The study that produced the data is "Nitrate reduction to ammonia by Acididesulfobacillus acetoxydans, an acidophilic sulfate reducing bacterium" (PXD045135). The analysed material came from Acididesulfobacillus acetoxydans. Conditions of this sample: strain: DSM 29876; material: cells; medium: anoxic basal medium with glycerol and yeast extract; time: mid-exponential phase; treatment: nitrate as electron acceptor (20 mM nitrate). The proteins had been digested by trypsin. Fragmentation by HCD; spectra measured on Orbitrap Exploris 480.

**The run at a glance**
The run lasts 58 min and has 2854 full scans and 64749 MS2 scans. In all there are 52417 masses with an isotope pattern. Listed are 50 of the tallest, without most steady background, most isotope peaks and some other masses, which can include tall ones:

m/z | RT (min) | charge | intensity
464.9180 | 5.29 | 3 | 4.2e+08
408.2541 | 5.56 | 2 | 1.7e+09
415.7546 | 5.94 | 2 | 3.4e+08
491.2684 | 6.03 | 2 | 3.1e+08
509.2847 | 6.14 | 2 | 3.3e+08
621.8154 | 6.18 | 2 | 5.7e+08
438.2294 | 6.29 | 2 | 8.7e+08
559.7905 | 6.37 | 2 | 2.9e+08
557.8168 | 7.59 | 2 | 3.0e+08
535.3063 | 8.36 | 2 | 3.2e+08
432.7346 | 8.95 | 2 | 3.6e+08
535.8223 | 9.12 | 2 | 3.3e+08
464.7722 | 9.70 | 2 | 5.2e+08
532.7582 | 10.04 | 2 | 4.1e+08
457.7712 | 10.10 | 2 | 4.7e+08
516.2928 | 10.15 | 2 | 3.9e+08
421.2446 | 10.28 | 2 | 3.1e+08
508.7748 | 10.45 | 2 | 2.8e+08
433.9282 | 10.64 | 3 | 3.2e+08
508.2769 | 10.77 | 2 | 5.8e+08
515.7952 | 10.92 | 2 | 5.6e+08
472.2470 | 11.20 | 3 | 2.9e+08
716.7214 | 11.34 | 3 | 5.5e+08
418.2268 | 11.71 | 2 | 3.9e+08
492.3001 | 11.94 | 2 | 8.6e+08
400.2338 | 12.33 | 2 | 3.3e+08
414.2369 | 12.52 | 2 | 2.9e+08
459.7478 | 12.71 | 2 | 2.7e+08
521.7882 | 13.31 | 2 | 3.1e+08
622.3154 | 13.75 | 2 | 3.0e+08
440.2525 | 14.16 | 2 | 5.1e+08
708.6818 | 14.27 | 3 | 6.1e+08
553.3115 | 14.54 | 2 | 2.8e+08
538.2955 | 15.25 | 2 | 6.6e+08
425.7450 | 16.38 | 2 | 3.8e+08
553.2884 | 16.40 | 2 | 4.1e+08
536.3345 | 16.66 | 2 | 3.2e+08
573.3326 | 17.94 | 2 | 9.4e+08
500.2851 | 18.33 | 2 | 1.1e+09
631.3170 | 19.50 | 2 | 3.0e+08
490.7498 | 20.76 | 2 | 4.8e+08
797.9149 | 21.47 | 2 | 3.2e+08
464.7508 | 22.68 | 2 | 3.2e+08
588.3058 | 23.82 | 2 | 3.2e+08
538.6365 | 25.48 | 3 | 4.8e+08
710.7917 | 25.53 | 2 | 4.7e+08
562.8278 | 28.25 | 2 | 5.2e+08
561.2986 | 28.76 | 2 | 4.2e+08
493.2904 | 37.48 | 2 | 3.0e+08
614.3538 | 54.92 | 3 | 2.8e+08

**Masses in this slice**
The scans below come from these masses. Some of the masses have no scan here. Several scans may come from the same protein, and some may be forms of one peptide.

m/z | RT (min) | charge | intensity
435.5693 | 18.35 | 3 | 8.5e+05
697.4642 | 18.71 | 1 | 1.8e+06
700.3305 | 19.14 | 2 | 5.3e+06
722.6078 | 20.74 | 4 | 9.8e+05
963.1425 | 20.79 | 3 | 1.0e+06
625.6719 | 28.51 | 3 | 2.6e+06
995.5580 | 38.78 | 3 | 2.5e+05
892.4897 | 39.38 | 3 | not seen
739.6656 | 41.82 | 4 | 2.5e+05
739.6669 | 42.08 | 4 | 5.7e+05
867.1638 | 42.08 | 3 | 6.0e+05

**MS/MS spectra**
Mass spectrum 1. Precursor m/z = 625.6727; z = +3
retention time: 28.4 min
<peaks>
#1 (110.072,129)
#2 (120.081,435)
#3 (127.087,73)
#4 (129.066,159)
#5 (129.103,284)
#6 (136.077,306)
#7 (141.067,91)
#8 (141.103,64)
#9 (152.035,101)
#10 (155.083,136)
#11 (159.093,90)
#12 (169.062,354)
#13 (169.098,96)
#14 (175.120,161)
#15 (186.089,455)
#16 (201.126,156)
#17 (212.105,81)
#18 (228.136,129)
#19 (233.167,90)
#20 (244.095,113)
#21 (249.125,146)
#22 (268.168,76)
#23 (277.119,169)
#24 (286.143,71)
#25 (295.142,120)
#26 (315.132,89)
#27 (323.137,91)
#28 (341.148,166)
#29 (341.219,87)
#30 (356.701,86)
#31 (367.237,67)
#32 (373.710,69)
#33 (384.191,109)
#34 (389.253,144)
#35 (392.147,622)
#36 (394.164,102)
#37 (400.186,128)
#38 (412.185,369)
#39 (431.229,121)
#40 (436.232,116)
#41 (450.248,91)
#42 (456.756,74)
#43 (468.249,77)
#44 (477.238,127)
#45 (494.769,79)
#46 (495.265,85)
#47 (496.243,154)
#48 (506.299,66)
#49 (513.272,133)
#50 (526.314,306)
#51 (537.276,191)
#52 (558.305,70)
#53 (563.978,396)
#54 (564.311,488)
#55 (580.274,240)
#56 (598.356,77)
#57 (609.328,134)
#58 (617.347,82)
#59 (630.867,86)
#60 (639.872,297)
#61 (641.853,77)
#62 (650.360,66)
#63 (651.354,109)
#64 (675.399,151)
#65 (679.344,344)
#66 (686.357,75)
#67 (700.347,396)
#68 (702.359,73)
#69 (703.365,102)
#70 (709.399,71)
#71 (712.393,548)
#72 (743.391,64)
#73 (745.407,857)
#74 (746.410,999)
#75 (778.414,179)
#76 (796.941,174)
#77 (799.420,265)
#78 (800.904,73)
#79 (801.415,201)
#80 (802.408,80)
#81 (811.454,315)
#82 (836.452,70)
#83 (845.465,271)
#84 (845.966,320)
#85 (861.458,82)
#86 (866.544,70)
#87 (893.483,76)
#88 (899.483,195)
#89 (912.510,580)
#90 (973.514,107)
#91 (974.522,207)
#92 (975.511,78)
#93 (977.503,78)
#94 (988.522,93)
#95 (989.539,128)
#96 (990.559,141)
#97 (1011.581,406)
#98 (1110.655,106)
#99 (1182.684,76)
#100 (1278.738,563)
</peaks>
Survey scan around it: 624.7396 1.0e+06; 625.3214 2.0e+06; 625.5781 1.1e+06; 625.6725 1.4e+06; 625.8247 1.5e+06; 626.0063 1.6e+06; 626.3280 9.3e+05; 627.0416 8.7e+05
Fragment annotation: 175.120 (y(1)), 389.253 (y(3)), 526.314 (y(4)), 712.393 (y(5)), 356.701 (y(5)++), 811.454 (y(6)), 912.510 (y(7)), 456.756 (y(7)++), 1011.581 (y(8)), 506.299 (y(8)++), 1110.655 (y(9)), 1278.738 (y(11)), 639.872 (y(11)++), 675.399 (y(12)++), 796.941 (y(15)++), 845.465 (y(16)++), 563.978 (y(16)+++), 186.089 (b(2)), 630.867 (y(11)-H2O++), 836.452 (y(16)-H2O++), 169.062 (b(2)-NH3), 323.137 (b(4)-NH3), 212.105 (int(PGG)), 244.095 (int(GGE)), 268.168 (int(PAV)), 315.132 (int(GGEA)), 341.148 (int(PGGE)), 367.237 (int(PAVV)), 412.185 (int(PGGEA)), 110.072 (immonium H), 159.093 (immonium W), 564.311 (y(16)+++ 13C), 845.966 (y(16)++ 13C)
Candidates:
* GQPGGEAPAVVTVWHTLR | 0.99
From: Bacterial extracellular solute-binding protein (DEACI_0318, A0A8S0WVL6)
Probable second peptide in the scan: KGIKFQNGDPLTADDVVYTFNR, 4+, precursor 625.33. Ions: 436.232 (y(3)), 700.347 (y(5)), 799.420 (y(6)), 988.522 (b(9))

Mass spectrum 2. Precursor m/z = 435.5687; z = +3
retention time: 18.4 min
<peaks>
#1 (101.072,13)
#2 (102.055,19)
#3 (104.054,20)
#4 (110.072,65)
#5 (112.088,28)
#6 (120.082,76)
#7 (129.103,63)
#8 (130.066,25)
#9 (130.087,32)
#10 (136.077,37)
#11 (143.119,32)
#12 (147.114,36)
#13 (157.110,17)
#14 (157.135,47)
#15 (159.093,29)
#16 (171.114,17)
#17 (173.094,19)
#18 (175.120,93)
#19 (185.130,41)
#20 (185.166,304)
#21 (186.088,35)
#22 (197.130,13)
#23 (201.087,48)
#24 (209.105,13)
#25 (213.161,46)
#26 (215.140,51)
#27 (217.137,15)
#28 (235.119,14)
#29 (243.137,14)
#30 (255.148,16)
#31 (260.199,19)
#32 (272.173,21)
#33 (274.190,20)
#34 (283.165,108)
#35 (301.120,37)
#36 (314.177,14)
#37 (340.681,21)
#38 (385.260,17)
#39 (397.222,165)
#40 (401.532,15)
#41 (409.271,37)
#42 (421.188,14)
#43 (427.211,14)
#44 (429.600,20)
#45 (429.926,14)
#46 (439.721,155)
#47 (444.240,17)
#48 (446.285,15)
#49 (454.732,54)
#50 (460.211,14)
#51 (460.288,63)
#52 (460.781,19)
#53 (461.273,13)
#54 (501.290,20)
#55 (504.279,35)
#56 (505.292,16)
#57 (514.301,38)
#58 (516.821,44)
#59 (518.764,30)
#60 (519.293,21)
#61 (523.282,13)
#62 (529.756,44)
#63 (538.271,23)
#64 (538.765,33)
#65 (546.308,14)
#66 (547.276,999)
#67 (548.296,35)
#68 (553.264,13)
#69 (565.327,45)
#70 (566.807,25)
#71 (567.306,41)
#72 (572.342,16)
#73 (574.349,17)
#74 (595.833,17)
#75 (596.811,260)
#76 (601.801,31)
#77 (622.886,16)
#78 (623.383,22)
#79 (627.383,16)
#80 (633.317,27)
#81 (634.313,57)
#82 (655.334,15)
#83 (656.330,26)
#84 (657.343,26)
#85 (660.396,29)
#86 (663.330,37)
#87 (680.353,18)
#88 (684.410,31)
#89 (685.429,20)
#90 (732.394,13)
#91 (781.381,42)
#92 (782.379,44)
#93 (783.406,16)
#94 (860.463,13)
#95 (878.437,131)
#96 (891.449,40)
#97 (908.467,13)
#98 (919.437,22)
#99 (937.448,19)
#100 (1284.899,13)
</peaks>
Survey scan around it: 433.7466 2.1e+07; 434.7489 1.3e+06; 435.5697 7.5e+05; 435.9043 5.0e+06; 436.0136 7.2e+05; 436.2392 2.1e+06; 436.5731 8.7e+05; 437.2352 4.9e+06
Fragment annotation: 147.114 (y(1)), 519.293 (y(4)), 634.313 (y(5)), 781.381 (y(6)), 878.437 (y(7)), 439.721 (y(7)++), 185.130 (b(2)), 314.177 (b(3)), 129.103 (y(1)-H2O), 130.087 (y(1)-NH3), 157.135 (a(2)), 102.055 (immonium E), 112.088 (immonium R-NH3), 120.082 (immonium F)
Candidates:
* LAEIPFDSERK | 0.90
From: P-type Ca(2+) transporter (DEACI_0138, A0A8S0W547)
Probable second peptide in the scan: RRLPPGLELPR, 3+, precursor 435.27. Ions: 175.120 (y(1)), 272.173 (y(2)), 385.260 (y(3)), 514.301 (y(4)), 627.383 (y(5)), 684.410 (y(6))

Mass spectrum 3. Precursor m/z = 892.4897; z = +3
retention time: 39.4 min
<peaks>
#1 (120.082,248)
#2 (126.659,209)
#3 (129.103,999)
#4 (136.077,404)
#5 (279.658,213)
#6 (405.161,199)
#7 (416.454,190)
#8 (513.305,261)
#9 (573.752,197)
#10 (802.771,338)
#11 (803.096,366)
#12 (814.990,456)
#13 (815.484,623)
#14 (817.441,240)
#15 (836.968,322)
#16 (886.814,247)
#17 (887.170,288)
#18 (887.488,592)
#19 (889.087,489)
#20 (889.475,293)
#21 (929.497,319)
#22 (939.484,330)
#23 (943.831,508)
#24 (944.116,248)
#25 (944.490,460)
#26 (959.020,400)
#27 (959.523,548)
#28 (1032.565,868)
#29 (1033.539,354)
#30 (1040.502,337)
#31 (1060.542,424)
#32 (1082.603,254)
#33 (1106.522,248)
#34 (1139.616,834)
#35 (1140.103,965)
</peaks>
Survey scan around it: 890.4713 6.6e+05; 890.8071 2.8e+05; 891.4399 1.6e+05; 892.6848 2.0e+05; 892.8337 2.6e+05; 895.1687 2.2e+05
Fragment annotation: -
Candidates: unassigned

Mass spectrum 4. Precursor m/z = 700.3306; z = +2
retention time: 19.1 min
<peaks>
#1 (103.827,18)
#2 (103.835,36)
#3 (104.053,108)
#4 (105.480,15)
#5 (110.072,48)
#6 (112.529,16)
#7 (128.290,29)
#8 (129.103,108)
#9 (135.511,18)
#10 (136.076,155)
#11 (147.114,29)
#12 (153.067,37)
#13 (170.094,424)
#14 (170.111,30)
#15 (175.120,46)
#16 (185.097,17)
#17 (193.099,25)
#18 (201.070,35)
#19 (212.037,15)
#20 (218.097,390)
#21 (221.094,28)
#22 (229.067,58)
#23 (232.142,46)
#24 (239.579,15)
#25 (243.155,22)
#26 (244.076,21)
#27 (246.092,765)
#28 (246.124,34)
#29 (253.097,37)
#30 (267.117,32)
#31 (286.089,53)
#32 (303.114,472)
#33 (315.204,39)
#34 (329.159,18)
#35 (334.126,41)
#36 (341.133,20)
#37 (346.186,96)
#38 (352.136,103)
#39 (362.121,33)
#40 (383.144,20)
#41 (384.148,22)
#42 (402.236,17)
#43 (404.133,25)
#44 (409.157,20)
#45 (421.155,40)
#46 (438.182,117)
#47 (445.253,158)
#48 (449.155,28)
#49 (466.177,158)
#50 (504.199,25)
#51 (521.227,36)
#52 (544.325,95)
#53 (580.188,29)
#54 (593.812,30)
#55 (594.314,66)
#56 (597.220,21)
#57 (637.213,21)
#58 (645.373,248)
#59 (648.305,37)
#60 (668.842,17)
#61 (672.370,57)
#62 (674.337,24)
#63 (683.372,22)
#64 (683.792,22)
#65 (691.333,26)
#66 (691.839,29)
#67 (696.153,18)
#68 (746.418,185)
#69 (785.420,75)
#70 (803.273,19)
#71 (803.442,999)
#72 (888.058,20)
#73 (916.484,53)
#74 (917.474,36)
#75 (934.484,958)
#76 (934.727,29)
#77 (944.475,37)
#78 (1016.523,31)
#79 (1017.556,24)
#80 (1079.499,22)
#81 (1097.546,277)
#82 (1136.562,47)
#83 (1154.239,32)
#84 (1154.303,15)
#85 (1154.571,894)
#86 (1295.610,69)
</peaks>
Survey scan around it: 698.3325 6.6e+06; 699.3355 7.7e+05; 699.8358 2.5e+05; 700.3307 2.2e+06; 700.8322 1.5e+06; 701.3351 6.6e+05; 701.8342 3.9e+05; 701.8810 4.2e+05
Fragment annotation: 175.120 (y(1)), 232.142 (y(2)), 346.186 (y(3)), 445.253 (y(4)), 544.325 (y(5)), 645.373 (y(6)), 746.418 (y(7)), 803.442 (y(8)), 934.484 (y(9)), 1097.546 (y(10)), 1154.571 (y(11)), 246.092 (b(2)), 303.114 (b(3)), 466.177 (b(4)), 597.220 (b(5)), 329.159 (y(3)-NH3), 1136.562 (y(11)-H2O), 229.067 (b(2)-NH3), 286.089 (b(3)-NH3), 449.155 (b(4)-NH3), 580.188 (b(5)-NH3), 637.213 (b(6)-NH3), 218.097 (a(2)), 438.182 (a(4)), 193.099 (int(GY-CO)), 221.094 (int(GY)), 352.136 (int(MGY)), 409.157 (int(GYMG)), 104.053 (immonium M), 136.076 (immonium Y)
Candidates:
* NMGYMGTTVVNGR | 0.99
From: P-type Ca(2+) transporter (DEACI_0138, A0A8S0W547)

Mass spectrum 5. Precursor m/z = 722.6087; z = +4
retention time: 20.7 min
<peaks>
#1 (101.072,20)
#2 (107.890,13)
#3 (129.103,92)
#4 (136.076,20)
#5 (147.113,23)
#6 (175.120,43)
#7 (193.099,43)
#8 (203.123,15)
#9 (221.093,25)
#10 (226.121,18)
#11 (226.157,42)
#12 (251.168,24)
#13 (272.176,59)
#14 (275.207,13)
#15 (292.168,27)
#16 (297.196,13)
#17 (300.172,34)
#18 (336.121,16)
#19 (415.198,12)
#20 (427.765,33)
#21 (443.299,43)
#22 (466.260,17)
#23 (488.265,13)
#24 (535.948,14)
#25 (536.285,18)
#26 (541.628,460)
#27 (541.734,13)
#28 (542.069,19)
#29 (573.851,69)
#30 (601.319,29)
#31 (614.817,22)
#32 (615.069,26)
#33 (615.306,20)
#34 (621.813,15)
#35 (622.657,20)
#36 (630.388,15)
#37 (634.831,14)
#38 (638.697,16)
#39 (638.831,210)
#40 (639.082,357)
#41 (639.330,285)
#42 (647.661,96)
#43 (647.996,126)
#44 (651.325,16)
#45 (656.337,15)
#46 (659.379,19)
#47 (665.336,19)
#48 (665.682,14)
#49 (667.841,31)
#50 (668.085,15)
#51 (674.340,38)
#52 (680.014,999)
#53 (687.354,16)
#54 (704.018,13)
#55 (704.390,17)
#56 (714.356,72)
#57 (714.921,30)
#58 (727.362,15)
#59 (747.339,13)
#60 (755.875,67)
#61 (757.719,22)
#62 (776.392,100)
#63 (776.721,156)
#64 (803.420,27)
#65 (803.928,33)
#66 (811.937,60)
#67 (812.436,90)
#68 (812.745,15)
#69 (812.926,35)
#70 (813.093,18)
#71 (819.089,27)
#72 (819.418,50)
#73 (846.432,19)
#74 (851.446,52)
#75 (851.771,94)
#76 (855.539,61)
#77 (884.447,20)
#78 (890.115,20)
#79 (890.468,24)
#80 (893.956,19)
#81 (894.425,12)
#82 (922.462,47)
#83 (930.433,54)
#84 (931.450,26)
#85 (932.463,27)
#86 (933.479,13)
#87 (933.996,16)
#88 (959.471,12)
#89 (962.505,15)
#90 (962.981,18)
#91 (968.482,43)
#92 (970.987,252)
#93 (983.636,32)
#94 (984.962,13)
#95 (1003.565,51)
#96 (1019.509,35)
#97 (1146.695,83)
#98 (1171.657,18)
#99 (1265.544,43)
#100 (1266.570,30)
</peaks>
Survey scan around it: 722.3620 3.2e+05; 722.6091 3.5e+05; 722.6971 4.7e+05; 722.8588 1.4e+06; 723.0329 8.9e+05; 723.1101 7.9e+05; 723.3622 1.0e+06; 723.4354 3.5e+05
Fragment annotation: 175.120 (y(1)), 427.765 (y(7)++), 466.260 (y(11)+++), 811.937 (y(13)++), 541.628 (y(13)+++), 933.479 (y(16)++), 622.657 (y(16)+++), 665.336 (y(17)+++), 714.356 (y(18)+++), 776.392 (y(20)+++), 819.089 (y(21)+++), 851.446 (y(22)+++), 638.831 (y(22)++++), 221.093 (b(2)), 336.121 (b(3)), 747.339 (b(7)), 1265.544 (b(12)), 803.420 (y(13)-NH3++), 193.099 (a(2)), 101.072 (immonium Q), 136.076 (immonium Y), 639.082 (y(22)++++ 13C), 639.330 (y(22)++++ 13C2), 776.721 (y(20)+++ 13C), 803.928 (y(13)-NH3++ 13C), 812.436 (y(13)++ 13C), 819.418 (y(21)+++ 13C)
Candidates:
* GYDPKGEFQGADPEQEREPLREALR | 0.90
From: P-type Ca(2+) transporter (DEACI_0138, A0A8S0W547)

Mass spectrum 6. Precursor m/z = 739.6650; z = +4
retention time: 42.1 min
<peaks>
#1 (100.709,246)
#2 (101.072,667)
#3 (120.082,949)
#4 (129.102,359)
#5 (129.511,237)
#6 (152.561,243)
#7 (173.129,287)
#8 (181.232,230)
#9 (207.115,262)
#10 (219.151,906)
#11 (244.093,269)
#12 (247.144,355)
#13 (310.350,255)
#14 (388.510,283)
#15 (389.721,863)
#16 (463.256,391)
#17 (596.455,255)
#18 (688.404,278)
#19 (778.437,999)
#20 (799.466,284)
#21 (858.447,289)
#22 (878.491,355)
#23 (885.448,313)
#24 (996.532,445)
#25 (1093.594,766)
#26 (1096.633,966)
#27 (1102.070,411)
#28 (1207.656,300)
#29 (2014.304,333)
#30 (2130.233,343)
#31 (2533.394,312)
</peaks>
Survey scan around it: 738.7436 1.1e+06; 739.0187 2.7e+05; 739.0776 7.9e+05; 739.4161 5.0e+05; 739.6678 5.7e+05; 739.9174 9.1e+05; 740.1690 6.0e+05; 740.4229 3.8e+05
Fragment annotation: 778.437 (y(7)), 389.721 (y(7)++), 463.256 (y(8)++), 996.532 (y(9)), 1093.594 (y(10)), 247.144 (b(2)), 219.151 (a(2)), 244.093 (int(GAD)), 101.072 (immonium Q), 120.082 (immonium F)
Candidates:
* FVQGADFPILNIHPSLLPAFPGLHAQR | 0.60
From: Phosphoribosylglycinamide formyltransferase (purN, A0A8S0WFE9), if the peptide is right

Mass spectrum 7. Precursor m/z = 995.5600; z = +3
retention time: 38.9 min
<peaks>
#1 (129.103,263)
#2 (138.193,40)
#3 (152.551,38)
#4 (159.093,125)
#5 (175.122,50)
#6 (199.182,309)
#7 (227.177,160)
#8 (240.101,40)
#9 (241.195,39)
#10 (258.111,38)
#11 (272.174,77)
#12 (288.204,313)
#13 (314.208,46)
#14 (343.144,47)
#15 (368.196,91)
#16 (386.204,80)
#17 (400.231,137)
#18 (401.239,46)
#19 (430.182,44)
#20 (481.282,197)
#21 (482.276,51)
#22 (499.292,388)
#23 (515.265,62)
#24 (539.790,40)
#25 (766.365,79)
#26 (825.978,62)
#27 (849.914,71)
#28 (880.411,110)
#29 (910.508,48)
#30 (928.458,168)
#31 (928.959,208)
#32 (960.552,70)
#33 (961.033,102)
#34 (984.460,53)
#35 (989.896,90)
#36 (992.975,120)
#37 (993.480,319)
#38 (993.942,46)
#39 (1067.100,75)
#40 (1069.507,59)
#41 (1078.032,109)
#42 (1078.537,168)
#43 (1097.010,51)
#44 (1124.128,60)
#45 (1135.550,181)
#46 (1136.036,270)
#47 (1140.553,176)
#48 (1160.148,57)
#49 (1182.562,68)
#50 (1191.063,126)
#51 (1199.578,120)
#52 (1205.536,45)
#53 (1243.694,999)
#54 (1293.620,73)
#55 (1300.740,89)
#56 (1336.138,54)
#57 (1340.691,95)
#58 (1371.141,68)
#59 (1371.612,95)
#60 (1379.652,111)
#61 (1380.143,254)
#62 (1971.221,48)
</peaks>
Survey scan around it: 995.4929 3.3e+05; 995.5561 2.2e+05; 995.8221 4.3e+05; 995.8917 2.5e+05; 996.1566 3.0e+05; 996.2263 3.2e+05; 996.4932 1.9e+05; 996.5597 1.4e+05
Fragment annotation: 175.122 (y(1)), 288.204 (y(2)), 825.978 (y(15)++), 960.552 (y(18)++), 1124.128 (y(21)++), 1243.694 (y(24)++), 258.111 (b(2)), 386.204 (b(3)), 499.292 (b(4)), 240.101 (b(2)-H2O), 368.196 (b(3)-H2O), 481.282 (b(4)-H2O), 989.896 (prec-NH3+++), 482.276 (int(DRIP))
Candidates:
* EQKIPAADLVPGDIVLLEAGDRIPADLR | 0.90
From: P-type Ca(2+) transporter (DEACI_0138, A0A8S0W547)
Probable second peptide in the scan: IISSWQDGLEGTGWNSLFLNNHDQPR, 3+, precursor 995.49. Ions: 227.177 (b(2)), 272.174 (y(2)), 314.208 (b(3)), 400.231 (y(3)), 401.239 (b(4)), 515.265 (y(4)), 766.365 (y(6)), 880.411 (y(7))

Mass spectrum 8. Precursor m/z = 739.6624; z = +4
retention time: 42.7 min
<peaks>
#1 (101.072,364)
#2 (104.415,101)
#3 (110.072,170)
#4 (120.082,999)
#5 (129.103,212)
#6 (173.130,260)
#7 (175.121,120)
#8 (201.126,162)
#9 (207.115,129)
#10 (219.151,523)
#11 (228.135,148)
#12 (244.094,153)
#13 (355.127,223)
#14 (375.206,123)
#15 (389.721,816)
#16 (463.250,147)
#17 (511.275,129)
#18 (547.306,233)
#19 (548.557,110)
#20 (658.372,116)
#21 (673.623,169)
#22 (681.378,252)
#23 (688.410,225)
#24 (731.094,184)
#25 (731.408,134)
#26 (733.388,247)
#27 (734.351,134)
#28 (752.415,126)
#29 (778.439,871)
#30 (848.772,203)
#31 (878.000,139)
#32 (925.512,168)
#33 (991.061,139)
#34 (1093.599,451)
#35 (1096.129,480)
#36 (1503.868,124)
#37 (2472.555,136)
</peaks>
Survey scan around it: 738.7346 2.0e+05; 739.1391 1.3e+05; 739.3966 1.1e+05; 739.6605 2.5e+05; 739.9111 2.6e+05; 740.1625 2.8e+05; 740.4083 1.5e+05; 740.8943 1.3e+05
Fragment annotation: 175.121 (y(1)), 511.275 (y(4)), 681.378 (y(6)), 778.439 (y(7)), 389.721 (y(7)++), 925.512 (y(8)), 463.250 (y(8)++), 1093.599 (y(10)), 547.306 (y(10)++), 1503.868 (y(14)), 752.415 (y(14)++), 991.061 (y(18)++), 1096.129 (y(20)++), 731.094 (y(20)+++), 375.206 (b(3)), 219.151 (a(2)), 173.130 (int(SL-CO)), 201.126 (int(SL)), 228.135 (int(VQ)), 244.094 (int(GAD)), 101.072 (immonium Q), 110.072 (immonium H), 120.082 (immonium F)
Candidates:
* FVQGADFPILNIHPSLLPAFPGLHAQR | 0.90
From: Phosphoribosylglycinamide formyltransferase (purN, A0A8S0WFE9)

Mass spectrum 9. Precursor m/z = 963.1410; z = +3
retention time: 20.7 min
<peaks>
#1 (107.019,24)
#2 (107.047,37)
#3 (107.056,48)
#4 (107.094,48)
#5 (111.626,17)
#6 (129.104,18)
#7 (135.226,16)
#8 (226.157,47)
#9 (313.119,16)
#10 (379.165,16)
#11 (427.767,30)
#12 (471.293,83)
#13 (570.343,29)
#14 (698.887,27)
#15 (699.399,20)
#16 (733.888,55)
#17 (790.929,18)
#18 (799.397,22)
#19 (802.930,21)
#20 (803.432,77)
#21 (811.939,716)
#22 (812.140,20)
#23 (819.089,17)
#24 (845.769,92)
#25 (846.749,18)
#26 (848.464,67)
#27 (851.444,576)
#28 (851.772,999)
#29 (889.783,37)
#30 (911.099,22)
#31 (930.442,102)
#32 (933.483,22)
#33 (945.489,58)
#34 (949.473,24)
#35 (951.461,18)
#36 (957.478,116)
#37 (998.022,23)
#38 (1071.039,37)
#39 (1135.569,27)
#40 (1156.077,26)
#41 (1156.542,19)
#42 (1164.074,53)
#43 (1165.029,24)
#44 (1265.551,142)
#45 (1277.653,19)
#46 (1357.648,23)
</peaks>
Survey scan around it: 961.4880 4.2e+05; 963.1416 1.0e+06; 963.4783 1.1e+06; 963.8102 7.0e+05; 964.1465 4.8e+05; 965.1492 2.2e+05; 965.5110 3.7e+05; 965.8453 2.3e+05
Same neutral mass as scan 5, at another charge and at about the same time. Recurring here: scan 5's b(12), y(7)++, y(13)++, y(16)++ and y(22)+++.
Fragment annotation: 427.767 (y(7)++), 570.343 (y(9)++), 698.887 (y(11)++), 811.939 (y(13)++), 933.483 (y(16)++), 1071.039 (y(18)++), 1135.569 (y(19)++), 1164.074 (y(20)++), 851.444 (y(22)+++), 889.783 (y(23)+++), 1265.551 (b(12)), 802.930 (y(13)-H2O++), 803.432 (y(13)-NH3++), 851.772 (y(22)+++ 13C)
Candidates:
* GYDPKGEFQGADPEQEREPLREALR | 0.90
From: P-type Ca(2+) transporter (DEACI_0138, A0A8S0W547)

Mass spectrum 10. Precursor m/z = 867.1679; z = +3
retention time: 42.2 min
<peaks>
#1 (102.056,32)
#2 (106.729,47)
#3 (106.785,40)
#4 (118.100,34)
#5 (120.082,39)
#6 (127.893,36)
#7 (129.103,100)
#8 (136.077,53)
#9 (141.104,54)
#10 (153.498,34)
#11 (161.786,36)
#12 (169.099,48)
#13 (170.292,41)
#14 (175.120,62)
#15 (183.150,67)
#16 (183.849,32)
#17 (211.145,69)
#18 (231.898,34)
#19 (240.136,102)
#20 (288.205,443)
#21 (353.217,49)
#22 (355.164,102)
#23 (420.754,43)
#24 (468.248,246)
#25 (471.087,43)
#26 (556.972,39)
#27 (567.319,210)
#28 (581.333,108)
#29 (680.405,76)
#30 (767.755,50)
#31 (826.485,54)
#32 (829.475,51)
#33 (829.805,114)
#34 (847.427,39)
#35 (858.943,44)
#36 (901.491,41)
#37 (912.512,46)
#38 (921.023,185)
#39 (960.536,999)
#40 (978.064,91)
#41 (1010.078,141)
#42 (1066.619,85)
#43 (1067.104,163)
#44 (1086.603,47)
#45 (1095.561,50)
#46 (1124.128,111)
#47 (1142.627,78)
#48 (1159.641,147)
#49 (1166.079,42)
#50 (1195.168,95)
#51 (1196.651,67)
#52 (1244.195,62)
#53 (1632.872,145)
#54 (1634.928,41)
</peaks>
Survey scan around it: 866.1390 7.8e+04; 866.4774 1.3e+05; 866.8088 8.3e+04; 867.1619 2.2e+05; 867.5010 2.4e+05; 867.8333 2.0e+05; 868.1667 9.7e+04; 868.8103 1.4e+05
Relative to scan 7, this peptide measures about 385.18 Da lighter. Shared peaks include scan 7's y(1), y(2), y(18)++ and y(21)++.
Fragment annotation: 175.120 (y(1)), 288.205 (y(2)), 420.754 (y(7)++), 960.536 (y(18)++), 1010.078 (y(19)++), 1066.619 (y(20)++), 1124.128 (y(21)++), 1159.641 (y(22)++), 1195.168 (y(23)++), 211.145 (b(2)), 353.217 (b(4)), 468.248 (b(5)), 581.333 (b(6)), 680.405 (b(7)), 183.150 (a(2)), 141.104 (int(PA-CO)), 169.099 (int(PA)), 240.136 (int(PAA)), 355.164 (int(PAAD)), 567.319 (int(PAADLV)), 102.056 (immonium E)
Candidates:
* IPAADLVPGDIVLLEAGDRIPADLR | 0.90
From: P-type Ca(2+) transporter (DEACI_0138, A0A8S0W547)

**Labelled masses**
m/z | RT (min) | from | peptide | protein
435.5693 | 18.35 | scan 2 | LAEIPFDSERK | P-type Ca(2+) transporter (A0A8S0W547)
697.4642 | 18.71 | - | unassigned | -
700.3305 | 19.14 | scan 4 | NMGYMGTTVVNGR | P-type Ca(2+) transporter (A0A8S0W547)
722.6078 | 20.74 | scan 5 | GYDPKGEFQGADPEQEREPLREALR | P-type Ca(2+) transporter (A0A8S0W547)
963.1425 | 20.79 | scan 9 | GYDPKGEFQGADPEQEREPLREALR | P-type Ca(2+) transporter (A0A8S0W547)
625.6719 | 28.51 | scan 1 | GQPGGEAPAVVTVWHTLR | Bacterial extracellular solute-binding protein (A0A8S0WVL6)
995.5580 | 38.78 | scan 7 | EQKIPAADLVPGDIVLLEAGDRIPADLR | P-type Ca(2+) transporter (A0A8S0W547)
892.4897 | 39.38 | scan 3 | unassigned | -
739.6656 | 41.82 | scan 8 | FVQGADFPILNIHPSLLPAFPGLHAQR | purN
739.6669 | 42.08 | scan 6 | FVQGADFPILNIHPSLLPAFPGLHAQR (uncertain) | purN, if the peptide is right
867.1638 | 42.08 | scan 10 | IPAADLVPGDIVLLEAGDRIPADLR | P-type Ca(2+) transporter (A0A8S0W547)

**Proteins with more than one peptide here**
- Scans 2, 4, 5, 7, 9 and 10: 5 peptides of P-type Ca(2+) transporter (DEACI_0138, A0A8S0W547). These scans cover residues 146-173, 213-225, 376-400 and 462-472 of its 930 residues.